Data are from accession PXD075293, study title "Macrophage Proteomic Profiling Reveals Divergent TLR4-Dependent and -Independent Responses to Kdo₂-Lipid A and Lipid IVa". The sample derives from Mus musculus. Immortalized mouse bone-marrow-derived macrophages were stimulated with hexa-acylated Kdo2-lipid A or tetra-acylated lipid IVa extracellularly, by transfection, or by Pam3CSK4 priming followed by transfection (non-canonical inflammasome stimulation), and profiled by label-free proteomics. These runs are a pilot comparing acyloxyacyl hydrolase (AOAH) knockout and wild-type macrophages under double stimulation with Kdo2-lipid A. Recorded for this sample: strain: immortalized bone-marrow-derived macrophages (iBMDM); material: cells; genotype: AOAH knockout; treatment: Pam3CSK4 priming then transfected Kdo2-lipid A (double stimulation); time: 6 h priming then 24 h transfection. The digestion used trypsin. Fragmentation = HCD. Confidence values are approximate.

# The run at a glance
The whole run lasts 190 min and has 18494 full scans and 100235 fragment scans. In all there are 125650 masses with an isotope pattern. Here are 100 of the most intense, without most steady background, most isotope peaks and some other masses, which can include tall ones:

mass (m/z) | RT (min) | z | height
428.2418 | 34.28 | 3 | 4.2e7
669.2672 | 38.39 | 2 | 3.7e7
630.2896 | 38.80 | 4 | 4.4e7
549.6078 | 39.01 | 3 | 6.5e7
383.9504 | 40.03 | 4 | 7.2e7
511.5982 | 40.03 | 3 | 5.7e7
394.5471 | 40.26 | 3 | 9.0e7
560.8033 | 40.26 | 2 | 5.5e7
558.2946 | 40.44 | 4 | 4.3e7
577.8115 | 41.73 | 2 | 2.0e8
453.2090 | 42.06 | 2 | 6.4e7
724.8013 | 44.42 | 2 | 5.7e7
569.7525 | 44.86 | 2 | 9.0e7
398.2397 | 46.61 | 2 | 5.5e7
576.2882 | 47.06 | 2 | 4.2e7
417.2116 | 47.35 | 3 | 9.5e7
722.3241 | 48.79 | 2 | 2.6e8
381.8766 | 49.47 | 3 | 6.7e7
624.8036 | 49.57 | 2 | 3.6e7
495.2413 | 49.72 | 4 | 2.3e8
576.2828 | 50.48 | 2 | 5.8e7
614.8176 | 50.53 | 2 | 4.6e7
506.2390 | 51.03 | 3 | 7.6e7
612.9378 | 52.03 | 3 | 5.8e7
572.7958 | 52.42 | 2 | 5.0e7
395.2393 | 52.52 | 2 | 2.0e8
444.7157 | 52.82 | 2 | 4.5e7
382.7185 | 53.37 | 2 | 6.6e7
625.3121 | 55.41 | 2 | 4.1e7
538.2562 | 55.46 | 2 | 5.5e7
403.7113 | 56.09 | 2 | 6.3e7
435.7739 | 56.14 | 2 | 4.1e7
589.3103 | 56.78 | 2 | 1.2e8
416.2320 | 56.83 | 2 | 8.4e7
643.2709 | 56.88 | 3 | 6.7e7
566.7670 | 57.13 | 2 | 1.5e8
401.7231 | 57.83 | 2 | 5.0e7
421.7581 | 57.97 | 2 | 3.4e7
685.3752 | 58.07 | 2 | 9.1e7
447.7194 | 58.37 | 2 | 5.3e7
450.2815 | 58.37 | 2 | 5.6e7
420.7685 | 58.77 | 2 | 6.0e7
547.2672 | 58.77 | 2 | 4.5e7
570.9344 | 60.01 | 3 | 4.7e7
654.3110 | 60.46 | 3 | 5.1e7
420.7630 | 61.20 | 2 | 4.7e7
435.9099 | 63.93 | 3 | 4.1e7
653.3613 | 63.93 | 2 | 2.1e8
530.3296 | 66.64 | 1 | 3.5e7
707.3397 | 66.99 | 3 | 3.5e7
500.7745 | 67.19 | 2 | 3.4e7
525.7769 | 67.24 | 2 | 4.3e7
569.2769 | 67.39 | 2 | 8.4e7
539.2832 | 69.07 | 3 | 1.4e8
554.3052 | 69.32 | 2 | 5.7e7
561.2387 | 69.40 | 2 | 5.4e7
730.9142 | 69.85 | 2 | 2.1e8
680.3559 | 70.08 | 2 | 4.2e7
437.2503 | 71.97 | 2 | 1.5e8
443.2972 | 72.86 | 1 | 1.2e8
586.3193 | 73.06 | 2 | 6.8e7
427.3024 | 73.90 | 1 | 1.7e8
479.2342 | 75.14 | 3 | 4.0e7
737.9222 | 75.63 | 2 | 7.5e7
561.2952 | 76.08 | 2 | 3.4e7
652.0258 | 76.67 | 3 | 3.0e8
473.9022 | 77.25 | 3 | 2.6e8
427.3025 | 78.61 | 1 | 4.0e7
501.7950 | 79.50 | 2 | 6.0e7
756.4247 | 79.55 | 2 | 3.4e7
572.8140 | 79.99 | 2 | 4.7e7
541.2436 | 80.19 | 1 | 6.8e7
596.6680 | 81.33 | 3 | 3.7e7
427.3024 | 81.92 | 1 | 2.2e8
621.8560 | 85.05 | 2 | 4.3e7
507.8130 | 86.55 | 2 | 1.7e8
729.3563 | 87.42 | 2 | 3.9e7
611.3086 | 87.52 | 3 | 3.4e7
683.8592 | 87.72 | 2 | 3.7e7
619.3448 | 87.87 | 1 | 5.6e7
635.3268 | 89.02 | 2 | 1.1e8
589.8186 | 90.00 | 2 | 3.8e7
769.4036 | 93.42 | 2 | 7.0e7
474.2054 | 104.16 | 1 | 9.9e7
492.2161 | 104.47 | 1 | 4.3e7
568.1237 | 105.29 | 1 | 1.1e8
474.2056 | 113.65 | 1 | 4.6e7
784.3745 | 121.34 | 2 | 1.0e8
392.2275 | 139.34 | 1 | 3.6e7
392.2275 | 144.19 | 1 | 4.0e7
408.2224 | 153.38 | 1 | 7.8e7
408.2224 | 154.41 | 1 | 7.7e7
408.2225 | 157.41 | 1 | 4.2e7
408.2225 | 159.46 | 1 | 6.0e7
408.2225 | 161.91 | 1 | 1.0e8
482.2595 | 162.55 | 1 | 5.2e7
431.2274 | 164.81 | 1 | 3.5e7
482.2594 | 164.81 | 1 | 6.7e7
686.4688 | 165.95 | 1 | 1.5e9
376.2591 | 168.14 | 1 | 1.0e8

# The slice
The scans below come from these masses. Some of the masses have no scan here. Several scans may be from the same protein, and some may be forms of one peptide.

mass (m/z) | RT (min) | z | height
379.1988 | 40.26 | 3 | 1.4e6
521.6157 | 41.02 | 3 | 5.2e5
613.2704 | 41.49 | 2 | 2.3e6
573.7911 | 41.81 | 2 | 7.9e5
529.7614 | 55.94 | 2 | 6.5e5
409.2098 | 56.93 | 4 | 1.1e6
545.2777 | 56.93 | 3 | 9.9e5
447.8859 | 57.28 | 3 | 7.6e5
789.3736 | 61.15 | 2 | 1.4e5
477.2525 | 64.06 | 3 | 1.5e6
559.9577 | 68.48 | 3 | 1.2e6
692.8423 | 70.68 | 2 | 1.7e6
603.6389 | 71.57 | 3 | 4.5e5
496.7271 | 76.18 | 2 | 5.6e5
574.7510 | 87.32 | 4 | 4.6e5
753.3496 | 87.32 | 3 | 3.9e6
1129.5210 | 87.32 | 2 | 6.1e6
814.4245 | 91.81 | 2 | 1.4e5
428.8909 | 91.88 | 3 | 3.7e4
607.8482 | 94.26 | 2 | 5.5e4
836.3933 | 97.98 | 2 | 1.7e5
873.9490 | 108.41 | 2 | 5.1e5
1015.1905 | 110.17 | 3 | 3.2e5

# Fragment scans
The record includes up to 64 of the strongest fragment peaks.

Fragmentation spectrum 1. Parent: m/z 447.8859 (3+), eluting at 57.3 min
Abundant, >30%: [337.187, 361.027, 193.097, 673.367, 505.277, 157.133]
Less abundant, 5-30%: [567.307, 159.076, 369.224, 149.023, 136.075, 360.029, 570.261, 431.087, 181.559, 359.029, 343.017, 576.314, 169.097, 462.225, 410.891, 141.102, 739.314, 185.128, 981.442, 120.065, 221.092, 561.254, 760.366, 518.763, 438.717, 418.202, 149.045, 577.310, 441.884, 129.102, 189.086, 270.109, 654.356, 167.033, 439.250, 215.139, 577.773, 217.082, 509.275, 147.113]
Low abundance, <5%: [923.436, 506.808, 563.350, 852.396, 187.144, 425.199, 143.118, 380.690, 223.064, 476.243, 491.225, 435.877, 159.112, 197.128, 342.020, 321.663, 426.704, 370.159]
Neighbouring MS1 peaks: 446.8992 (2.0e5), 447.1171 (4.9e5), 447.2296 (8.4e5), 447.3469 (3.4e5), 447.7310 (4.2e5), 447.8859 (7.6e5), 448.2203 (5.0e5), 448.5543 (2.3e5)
Possible sequences:
1. ALSDHHVYLEGT	60%
2. another sequence or form	40%
Interpreted peaks:
- a2, 157.133
- y2-H2O, 159.076
- Y immonium, 136.075
- y10-H2O^2+, 570.261
- b8^2+, 462.225
- b2, 185.128
- y1, 120.065
- b7, 760.366
- b9^2+, 518.763
- p-H2O^3+, 441.884
- b8, 923.436
- b7^2+, 380.690

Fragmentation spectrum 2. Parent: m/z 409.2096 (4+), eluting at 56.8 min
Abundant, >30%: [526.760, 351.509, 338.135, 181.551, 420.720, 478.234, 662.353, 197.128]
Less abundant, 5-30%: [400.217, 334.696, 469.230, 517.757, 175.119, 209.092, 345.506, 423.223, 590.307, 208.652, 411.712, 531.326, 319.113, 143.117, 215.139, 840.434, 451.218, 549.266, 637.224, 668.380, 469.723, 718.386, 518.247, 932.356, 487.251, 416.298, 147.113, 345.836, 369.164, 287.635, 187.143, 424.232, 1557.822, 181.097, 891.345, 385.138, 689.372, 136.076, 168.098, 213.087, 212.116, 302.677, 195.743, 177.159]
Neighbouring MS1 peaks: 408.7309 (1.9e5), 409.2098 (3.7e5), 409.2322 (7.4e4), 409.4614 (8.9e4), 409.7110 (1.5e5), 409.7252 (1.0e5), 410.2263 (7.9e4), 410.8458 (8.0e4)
Possible sequences:
1. EPEILPDGDHDLKR	99%
Interpreted peaks:
- y9^2+, 526.760
- y9^3+, 351.509
- b3-H2O, 338.135
- y7^2+, 420.720
- y8^2+, 478.234
- y5^2+, 334.696
- b4, 469.230
- y9-H2O^2+, 517.757
- y1, 175.119
- b2-H2O, 209.092
- y3^2+, 208.652
- y7-H2O^2+, 411.712
- y4, 531.326
- y7, 840.434
- b4-H2O, 451.218
- internal PDGDHD, 637.224
- y5, 668.380
- y8-NH3^2+, 469.723
- y9-NH3^2+, 518.247
- y3, 416.298
- internal PDGD, 385.138
- internal PD, 213.087

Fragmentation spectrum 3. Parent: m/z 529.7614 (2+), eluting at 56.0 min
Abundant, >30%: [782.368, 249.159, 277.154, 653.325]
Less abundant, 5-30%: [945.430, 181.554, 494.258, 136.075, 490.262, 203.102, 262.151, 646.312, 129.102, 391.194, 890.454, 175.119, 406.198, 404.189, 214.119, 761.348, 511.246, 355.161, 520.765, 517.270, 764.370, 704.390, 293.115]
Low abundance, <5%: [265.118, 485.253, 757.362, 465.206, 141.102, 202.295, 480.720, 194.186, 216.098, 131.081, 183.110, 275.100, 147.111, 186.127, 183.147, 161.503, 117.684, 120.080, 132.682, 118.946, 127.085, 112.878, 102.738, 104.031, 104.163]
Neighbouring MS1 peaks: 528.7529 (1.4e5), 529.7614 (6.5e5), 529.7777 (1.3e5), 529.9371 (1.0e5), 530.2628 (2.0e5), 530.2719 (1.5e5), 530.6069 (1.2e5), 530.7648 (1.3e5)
Possible sequences:
1. IYEYVESR	99%
Interpreted peaks:
- y6, 782.368
- a2, 249.159
- b2, 277.154
- y5, 653.325
- y7, 945.430
- Y immonium, 136.075
- y4, 490.262
- y2, 262.151
- y3, 391.194
- y1, 175.119
- b3, 406.198
- internal YE, 293.115
- internal YE-CO, 265.118
- internal YE-H2O, 275.100

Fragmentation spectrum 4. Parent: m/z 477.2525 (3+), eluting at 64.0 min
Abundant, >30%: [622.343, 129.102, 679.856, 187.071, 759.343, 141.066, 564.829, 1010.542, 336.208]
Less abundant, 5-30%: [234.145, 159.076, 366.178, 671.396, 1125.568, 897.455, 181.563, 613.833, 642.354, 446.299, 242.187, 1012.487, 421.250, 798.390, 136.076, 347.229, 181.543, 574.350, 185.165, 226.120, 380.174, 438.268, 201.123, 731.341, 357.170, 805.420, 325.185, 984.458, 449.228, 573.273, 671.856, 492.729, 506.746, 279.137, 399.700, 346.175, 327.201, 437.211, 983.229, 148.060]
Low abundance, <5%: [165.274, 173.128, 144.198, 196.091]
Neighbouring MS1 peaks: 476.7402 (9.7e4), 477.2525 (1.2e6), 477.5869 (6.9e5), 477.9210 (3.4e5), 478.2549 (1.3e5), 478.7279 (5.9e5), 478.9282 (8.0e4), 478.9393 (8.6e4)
Possible sequences:
1. ADDGRPFPQVIKS	99%
Interpreted peaks:
- y11^2+, 622.343
- y12^2+, 679.856
- b2, 187.071
- b7, 759.343
- y10^2+, 564.829
- y6^2+, 336.208
- y2, 234.145
- a2, 159.076
- y11-NH3^2+, 613.833
- y4, 446.299
- internal IK, 242.187
- y3, 347.229
- y5, 574.350
- internal PQ, 226.120
- b7^2+, 380.174
- internal PQVI, 438.268
- a7, 731.341
- internal PQV, 325.185
- b9, 984.458
- b9^2+, 492.729
- y6-H2O^2+, 327.201

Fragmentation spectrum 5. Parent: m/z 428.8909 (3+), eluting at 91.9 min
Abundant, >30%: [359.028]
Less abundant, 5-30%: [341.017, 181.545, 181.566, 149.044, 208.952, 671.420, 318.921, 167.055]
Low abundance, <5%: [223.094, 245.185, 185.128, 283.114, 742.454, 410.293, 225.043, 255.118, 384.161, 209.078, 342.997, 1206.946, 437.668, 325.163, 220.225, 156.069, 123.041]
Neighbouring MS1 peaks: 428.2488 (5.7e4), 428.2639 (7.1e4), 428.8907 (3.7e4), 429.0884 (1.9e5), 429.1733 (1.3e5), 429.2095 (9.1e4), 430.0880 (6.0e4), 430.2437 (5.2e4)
Possible sequences:
1. ALLATQSDYFR	60%
2. another sequence or form	40%
Interpreted peaks:
- b2, 185.128

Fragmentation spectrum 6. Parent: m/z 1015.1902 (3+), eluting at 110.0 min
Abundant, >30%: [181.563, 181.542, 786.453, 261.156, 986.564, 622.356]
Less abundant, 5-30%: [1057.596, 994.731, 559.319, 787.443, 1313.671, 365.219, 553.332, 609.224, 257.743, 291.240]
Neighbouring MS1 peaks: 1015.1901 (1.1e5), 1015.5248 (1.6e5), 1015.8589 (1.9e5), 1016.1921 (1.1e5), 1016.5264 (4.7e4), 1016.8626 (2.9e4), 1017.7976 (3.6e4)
Possible sequences:
1. TVPPAVTGVTFLSGGQSEEEASINLNAINK	60%
2. another sequence or form	40%
Interpreted peaks:
- y7, 786.453
- y2, 261.156
- y9, 986.564
- y10, 1057.596
- y5, 559.319
- internal VPPA, 365.219

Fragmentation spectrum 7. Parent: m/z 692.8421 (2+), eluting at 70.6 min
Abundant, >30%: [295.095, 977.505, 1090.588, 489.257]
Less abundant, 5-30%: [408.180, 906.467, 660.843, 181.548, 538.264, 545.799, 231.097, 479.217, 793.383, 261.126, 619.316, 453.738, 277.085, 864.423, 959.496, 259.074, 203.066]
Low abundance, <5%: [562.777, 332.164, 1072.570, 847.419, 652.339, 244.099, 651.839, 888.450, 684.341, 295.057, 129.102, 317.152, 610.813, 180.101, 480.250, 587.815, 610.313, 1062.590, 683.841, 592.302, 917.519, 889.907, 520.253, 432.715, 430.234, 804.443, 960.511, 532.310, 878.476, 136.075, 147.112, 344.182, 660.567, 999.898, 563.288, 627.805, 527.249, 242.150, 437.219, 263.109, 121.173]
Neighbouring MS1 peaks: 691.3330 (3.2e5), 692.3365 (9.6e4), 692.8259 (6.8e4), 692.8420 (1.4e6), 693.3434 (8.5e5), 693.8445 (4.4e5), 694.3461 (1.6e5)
Possible sequences:
1. IGEHTPSALAIM[Oxidation]E	99%
Interpreted peaks:
- y2, 295.095
- b10, 977.505
- b11, 1090.588
- b10^2+, 489.257
- y3, 408.180
- b9, 906.467
- p-CH4SO^2+, 660.843
- b5, 538.264
- b11^2+, 545.799
- y2-CH4SO, 231.097
- y4, 479.217
- b8, 793.383
- internal IM[Oxidation], 261.126
- b12^2+, 619.316
- b9^2+, 453.738
- y2-H2O, 277.085
- b10-H2O, 959.496
- internal AIM[Oxidation], 332.164
- b11-H2O, 1072.570
- y8, 847.419
- b9-H2O, 888.450
- p-H2O^2+ isotope, 684.341
- b12-H2O^2+ isotope, 610.813
- b10-H2O^2+, 480.250
- b12-H2O^2+, 610.313
- a11, 1062.590
- p-H2O^2+, 683.841
- y5, 592.302
- b5-H2O, 520.253
- a9, 878.476
- y3-CH4SO, 344.182

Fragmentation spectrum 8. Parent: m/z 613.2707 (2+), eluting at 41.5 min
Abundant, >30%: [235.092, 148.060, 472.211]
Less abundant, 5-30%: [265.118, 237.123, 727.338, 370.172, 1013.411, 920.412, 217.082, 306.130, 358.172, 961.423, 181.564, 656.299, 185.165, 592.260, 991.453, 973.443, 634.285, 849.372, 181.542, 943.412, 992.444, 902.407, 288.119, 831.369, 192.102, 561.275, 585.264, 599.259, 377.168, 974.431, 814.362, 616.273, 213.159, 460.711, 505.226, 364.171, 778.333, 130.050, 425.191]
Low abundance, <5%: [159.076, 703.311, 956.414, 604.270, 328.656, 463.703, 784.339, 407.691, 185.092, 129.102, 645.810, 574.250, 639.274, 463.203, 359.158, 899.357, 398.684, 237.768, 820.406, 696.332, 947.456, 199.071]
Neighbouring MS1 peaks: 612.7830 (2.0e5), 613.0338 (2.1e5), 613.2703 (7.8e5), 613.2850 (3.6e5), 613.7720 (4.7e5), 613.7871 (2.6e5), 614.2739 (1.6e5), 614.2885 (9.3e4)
Possible sequences:
1. YTPSGQSGAAASE	99%
Interpreted peaks:
- y2, 235.092
- y1, 148.060
- b2, 265.118
- a2, 237.123
- internal PSGQ, 370.172
- b10, 920.412
- y2-H2O, 217.082
- y3, 306.130
- y11, 961.423
- y7, 592.260
- b11, 991.453
- b11-H2O, 973.443
- b6, 634.285
- b9, 849.372
- y11-H2O, 943.412
- b10-H2O, 902.407
- y3-H2O, 288.119
- b9-H2O, 831.369
- y4, 377.168
- b11-NH3, 974.431
- b6-H2O, 616.273
- y6, 505.226
- b8, 778.333
- y1-H2O, 130.050
- internal AS, 159.076
- b7-H2O, 703.311
- p-H2O^2+, 604.270
- internal PS, 185.092
- y7-H2O, 574.250
- y4-H2O, 359.158

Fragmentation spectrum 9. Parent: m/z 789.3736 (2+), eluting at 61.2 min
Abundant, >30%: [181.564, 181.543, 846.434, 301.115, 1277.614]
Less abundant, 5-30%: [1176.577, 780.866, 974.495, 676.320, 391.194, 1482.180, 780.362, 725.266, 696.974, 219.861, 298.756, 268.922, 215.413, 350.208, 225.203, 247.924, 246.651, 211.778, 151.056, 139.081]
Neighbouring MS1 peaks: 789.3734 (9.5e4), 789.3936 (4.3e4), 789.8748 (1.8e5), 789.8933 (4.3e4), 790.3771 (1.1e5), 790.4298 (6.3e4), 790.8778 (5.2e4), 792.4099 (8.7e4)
Possible sequences:
1. NGETTTQGLDGLSER	90%
Interpreted peaks:
- y8, 846.434
- b3, 301.115
- y12, 1277.614
- y11, 1176.577
- p-NH3^2+, 780.866
- y9, 974.495
- y6, 676.320
- y3, 391.194
- p-H2O^2+, 780.362

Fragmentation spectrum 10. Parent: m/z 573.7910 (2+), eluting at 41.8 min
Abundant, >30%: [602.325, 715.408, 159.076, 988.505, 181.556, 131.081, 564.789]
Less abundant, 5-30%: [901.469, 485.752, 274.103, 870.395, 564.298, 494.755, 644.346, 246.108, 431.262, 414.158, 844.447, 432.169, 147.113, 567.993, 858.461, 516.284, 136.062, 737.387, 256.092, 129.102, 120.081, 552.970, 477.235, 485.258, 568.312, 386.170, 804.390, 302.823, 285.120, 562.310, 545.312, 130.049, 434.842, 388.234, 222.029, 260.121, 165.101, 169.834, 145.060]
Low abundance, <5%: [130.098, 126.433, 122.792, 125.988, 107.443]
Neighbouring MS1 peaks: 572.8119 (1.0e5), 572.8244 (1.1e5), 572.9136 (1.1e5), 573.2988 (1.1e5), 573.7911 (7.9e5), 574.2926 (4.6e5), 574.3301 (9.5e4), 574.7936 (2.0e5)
Possible sequences:
1. SASGELGNGNIK	99%
Interpreted peaks:
- y6, 602.325
- y7, 715.408
- b2, 159.076
- y10, 988.505
- a2, 131.081
- p-H2O^2+, 564.789
- y9, 901.469
- y10-H2O^2+, 485.752
- internal SGE, 274.103
- y10^2+, 494.755
- b3, 246.108
- y4, 431.262
- b5-H2O, 414.158
- y8, 844.447
- b5, 432.169
- y1, 147.113
- internal SGE-H2O, 256.092
- y1-H2O, 129.102
- b4-H2O, 285.120
- y5, 545.312
- internal SG, 145.060

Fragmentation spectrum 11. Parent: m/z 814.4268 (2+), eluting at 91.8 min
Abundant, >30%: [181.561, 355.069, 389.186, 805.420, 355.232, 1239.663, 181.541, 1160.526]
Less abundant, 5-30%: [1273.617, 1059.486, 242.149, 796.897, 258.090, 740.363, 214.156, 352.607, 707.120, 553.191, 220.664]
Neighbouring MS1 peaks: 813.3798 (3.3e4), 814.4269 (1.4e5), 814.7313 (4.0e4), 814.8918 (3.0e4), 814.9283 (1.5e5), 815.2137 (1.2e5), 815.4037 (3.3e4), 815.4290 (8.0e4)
Possible sequences:
1. QLLLTADDRVNPC[Carbamidomethyl]I	90%
Interpreted peaks:
- y3, 389.186
- p-H2O^2+, 805.420
- b3, 355.232
- b11, 1239.663
- y10, 1160.526
- y11, 1273.617
- y9, 1059.486
- b2, 242.149
- internal PC[Carbamidomethyl], 258.090
- b13-NH3^2+, 740.363
- a2, 214.156

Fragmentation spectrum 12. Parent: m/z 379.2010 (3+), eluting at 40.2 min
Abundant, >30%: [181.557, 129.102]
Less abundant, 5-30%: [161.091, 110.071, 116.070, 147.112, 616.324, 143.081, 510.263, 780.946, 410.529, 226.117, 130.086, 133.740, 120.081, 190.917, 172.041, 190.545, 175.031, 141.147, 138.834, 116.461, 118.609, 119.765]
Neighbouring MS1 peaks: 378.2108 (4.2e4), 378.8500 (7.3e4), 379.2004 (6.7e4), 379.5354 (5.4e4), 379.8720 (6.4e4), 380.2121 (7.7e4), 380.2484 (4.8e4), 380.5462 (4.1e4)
Possible sequences: no confident match

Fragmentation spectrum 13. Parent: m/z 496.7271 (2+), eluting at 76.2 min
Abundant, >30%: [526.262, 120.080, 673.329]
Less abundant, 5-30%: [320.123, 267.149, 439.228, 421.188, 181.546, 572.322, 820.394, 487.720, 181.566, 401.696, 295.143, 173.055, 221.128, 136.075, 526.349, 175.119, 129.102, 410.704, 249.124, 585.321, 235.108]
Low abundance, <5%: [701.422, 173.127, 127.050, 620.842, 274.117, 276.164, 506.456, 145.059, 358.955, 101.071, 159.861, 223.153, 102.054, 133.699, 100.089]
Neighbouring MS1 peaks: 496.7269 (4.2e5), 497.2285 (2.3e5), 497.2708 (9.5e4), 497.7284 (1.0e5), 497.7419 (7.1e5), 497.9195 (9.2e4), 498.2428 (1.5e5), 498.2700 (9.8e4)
Possible sequences:
1. GDFFSYTR	99%
Interpreted peaks:
- y4, 526.262
- F immonium, 120.080
- y5, 673.329
- b3, 320.123
- internal FF-CO, 267.149
- y3, 439.228
- y6, 820.394
- p-H2O^2+, 487.720
- y6-H2O^2+, 401.696
- internal FF, 295.143
- b2, 173.055
- Y immonium, 136.075
- y1, 175.119
- y6^2+, 410.704
- internal FS, 235.108
- y2, 276.164
- a2, 145.059

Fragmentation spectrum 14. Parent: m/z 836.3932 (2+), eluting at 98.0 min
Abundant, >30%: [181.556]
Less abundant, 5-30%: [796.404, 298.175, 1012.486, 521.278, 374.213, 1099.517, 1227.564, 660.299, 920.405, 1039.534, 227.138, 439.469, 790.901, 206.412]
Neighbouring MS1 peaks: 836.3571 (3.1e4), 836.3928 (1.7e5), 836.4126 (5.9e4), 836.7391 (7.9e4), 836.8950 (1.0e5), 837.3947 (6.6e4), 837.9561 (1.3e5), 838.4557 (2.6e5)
Possible sequences:
1. [Acetyl]-ALAM[Oxidation]QSSEFQFAQR	99%
Interpreted peaks:
- y6, 796.404
- b3, 298.175
- y8, 1012.486
- y4, 521.278
- y3, 374.213
- y9, 1099.517
- y10, 1227.564
- b6, 660.299
- b2, 227.138

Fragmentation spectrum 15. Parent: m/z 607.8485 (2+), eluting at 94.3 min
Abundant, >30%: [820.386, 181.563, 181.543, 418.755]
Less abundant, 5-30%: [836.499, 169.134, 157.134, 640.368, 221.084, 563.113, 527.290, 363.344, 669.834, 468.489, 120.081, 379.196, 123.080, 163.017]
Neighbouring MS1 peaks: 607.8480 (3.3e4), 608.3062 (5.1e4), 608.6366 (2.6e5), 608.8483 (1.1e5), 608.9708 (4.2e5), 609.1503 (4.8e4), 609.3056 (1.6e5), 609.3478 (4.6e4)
Possible sequences:
1. [Gln->pyro-Glu]-QAPVPVLGPTPR	90%
Interpreted peaks:
- y8^2+, 418.755
- y8, 836.499
- y6, 640.368
- y5, 527.290
- b4, 379.196

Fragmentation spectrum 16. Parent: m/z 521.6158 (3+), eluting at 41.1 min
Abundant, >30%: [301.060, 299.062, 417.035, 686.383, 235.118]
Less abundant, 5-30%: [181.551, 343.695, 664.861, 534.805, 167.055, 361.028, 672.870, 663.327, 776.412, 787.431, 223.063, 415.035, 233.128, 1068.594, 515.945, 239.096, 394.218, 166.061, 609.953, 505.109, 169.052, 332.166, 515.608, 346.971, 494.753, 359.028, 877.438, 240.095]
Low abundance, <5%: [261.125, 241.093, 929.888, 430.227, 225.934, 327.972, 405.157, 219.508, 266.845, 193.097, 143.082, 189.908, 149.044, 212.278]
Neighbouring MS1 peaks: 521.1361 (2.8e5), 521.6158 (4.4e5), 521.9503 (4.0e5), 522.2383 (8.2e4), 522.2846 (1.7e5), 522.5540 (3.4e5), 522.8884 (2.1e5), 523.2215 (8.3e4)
Possible sequences:
1. PHPYPALTPEQK[Carbamidomethyl]K	45%
2. PHPYPALTPE[Carbamidomethyl]QKK	25%
3. another sequence or form	30%
Interpreted peaks for the leading candidate:
- y5, 686.383
- b2, 235.118
- y5^2+, 343.695
- y11^2+, 664.861
- y9^2+, 534.805
- b6, 663.327
- b7, 776.412
- y6, 787.431
- y9, 1068.594
- p-NH3^3+, 515.945
- y6^2+, 394.218
- p-H2O^3+, 515.608
- b8-H2O^2+, 430.227

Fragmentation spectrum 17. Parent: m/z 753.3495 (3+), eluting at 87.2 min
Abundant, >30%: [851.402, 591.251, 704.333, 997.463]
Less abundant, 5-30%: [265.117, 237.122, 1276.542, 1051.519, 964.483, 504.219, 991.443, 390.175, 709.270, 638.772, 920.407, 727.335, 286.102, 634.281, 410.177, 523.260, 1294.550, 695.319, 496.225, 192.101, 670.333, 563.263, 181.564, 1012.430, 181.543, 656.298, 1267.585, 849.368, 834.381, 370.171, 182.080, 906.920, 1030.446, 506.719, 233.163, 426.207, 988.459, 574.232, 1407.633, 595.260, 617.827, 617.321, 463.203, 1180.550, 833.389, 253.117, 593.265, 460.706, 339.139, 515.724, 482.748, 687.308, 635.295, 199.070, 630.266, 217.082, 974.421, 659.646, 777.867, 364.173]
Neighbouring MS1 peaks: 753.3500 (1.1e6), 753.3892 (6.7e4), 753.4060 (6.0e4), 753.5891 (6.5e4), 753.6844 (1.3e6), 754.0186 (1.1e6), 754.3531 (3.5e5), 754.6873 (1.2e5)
Relative to scan 8, this peptide measures about 1032.50 Da heavier. The peaks in common include scan 8's b2, b6, b9, b10 and b11. Moved by the same mass: scan 8's y1 to 1180.550 (y10 here), y2 to 1267.585 (y11 here).
Possible sequences:
1. YTPSGQSGAAASESLFISNHAY	99%
Interpreted peaks:
- y7, 851.402
- y5, 591.251
- y6, 704.333
- y20^2+, 997.463
- b2, 265.117
- a2, 237.122
- b14-H2O, 1276.542
- y9, 1051.519
- y8, 964.483
- y4, 504.219
- b11, 991.443
- y3, 390.175
- b10, 920.407
- b6, 634.281
- internal SNHA, 410.177
- b14, 1294.550
- y11, 1267.585
- b9, 849.368
- y7-NH3, 834.381
- internal PSGQ, 370.171
- y1, 182.080
- y7^2+, 426.207
- y20-H2O^2+, 988.459
- b15, 1407.633
- y10, 1180.550
- y7-H2O, 833.389
- y2, 253.117
- internal SNH, 339.139
- y8^2+, 482.748
- y6-NH3, 687.308
- internal SE-H2O, 199.070
- internal SE, 217.082
- b11-NH3, 974.421

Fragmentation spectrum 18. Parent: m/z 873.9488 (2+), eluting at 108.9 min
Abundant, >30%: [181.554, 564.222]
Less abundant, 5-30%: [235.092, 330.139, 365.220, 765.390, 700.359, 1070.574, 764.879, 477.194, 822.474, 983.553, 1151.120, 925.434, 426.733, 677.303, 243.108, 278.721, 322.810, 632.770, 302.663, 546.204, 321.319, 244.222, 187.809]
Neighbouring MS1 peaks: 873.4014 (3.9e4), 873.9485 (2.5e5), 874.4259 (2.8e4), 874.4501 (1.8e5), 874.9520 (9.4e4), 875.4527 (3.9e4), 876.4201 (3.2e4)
Possible sequences:
1. TVPPAVTGVTFLSGGQSE	90%
Interpreted peaks:
- y6, 564.222
- y2, 235.092
- internal SGGQ, 330.139
- internal VPPA, 365.220
- b11, 1070.574
- y5, 477.194
- b9, 822.474
- y9, 925.434
- y7, 677.303
- internal GGQ, 243.108

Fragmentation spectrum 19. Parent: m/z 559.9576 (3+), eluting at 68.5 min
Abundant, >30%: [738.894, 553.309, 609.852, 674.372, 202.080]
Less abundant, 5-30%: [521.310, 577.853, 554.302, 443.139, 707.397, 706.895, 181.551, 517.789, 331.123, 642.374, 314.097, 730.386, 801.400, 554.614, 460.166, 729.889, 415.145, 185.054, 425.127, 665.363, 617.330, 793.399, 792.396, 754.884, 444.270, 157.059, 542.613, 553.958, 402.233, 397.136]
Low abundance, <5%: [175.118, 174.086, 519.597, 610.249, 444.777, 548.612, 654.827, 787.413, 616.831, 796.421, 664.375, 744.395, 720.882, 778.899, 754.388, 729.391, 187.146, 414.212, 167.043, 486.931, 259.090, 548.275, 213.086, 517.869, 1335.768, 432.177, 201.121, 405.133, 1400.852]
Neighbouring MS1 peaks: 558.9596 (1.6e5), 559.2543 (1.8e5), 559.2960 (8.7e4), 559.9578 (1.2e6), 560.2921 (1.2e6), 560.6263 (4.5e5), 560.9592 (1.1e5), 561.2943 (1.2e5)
Possible sequences:
1. SNEEIAM[Oxidation]ATVTALRR	99%
Interpreted peaks:
- y13^2+, 738.894
- y10^2+, 553.309
- y11^2+, 609.852
- y12^2+, 674.372
- b2, 202.080
- y10-CH4SO^2+, 521.310
- y11-CH4SO^2+, 577.853
- b4-NH3, 443.139
- y13-CH4SO^2+ isotope, 707.397
- y13-CH4SO^2+, 706.895
- y9^2+, 517.789
- b3, 331.123
- y12-CH4SO^2+, 642.374
- b3-NH3, 314.097
- y13-NH3^2+, 730.386
- b4, 460.166
- y13-H2O^2+, 729.889
- b2-NH3, 185.054
- y12-H2O^2+, 665.363
- y8^2+, 444.270
- p-H2O^3+, 553.958
- y1, 175.118
- a2, 174.086
- internal EE, 259.090
- internal TV, 201.121

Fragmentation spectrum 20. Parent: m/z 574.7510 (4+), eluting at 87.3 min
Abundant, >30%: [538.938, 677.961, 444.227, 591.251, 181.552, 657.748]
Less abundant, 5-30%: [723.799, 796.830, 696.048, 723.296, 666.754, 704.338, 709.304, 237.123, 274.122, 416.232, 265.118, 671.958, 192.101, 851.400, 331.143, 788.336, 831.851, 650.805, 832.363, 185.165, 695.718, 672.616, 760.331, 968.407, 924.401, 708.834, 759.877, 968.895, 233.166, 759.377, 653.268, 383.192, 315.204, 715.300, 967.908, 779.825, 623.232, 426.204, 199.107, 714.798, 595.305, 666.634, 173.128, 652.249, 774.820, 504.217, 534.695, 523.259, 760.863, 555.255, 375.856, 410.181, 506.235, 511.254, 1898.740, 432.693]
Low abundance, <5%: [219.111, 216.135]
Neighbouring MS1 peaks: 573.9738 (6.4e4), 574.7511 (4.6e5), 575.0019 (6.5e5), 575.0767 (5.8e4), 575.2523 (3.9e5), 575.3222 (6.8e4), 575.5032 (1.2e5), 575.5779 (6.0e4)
Possible sequences:
1. YTPSGQSGAAASESLFISNHAY and a calcium ion in place of two protons (+37.947 Da), position not fixed by the fragments	40%
2. another sequence or form	60%
Interpreted peaks:
- y5, 591.251
- y6, 704.338
- a2, 237.123
- b2, 265.118
- y7, 851.400
- y15^2+, 788.336
- y16^2+, 831.851
- b8-H2O, 760.331
- y19^2+ isotope, 968.407
- y18^2+, 924.401
- y11^2+, 653.268
- y13-H2O^2+, 715.300
- y19^2+, 967.908
- y15-NH3^2+, 779.825
- y7^2+, 426.204
- y4, 504.217

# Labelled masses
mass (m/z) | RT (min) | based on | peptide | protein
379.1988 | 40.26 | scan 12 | no label | -
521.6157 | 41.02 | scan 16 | PHPYPALTPEQK[Carbamidomethyl]K (only a guess) | Aldoa, if the peptide is right
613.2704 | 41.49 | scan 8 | YTPSGQSGAAASE | Aldoa
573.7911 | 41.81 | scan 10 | SASGELGNGNIK | Pcna
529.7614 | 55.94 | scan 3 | IYEYVESR | Prpf31
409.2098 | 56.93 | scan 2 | EPEILPDGDHDLKR | Aldoa (or a close relative)
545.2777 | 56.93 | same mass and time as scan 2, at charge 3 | EPEILPDGDHDLKR | Aldoa (or a close relative)
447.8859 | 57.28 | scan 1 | ALSDHHVYLEGT (uncertain) | Aldoa (or a close relative), if the peptide is right
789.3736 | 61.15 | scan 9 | NGETTTQGLDGLSER | Aldoa
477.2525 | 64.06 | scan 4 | ADDGRPFPQVIKS | Aldoa
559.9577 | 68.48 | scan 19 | SNEEIAM[Oxidation]ATVTALRR | Aldoa
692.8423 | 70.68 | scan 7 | IGEHTPSALAIM[Oxidation]E | Aldoa
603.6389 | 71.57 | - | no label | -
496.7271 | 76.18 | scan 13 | GDFFSYTR | Aldh2
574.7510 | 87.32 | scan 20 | YTPSGQSGAAASESLFISNHAY + a calcium ion in place of two protons (+37.947 Da) (site open) (only a guess) | Aldoa, if the peptide is right
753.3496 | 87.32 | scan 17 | YTPSGQSGAAASESLFISNHAY | Aldoa
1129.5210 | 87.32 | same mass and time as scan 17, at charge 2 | YTPSGQSGAAASESLFISNHAY | Aldoa
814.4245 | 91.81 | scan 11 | QLLLTADDRVNPC[Carbamidomethyl]I | Aldoa
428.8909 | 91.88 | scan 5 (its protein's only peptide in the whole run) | ALLATQSDYFR (uncertain) | Klhl15, if the peptide is right (rests on one peptide)
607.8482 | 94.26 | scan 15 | [Gln->pyro-Glu]-QAPVPVLGPTPR | Inpp5d
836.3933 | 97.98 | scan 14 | [Acetyl]-ALAM[Oxidation]QSSEFQFAQR | Rrp1b
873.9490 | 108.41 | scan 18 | TVPPAVTGVTFLSGGQSE | Aldoa
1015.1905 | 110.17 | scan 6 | TVPPAVTGVTFLSGGQSEEEASINLNAINK (uncertain) | Aldoa, if the peptide is right

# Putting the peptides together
- Scans 2, 4, 7, 8, 9, 11, 17, 18 and 19: 9 peptides of Fructose-bisphosphate aldolase A (Aldoa, P05064). These scans cover residues 61-74, 88-100, 120-134, 154-166, 188-201, 245-277 and 343-364 of its 364 residues. 1 of the peptides could also come from a close relative. Scans 1, 6, 16 and 20 may belong here too.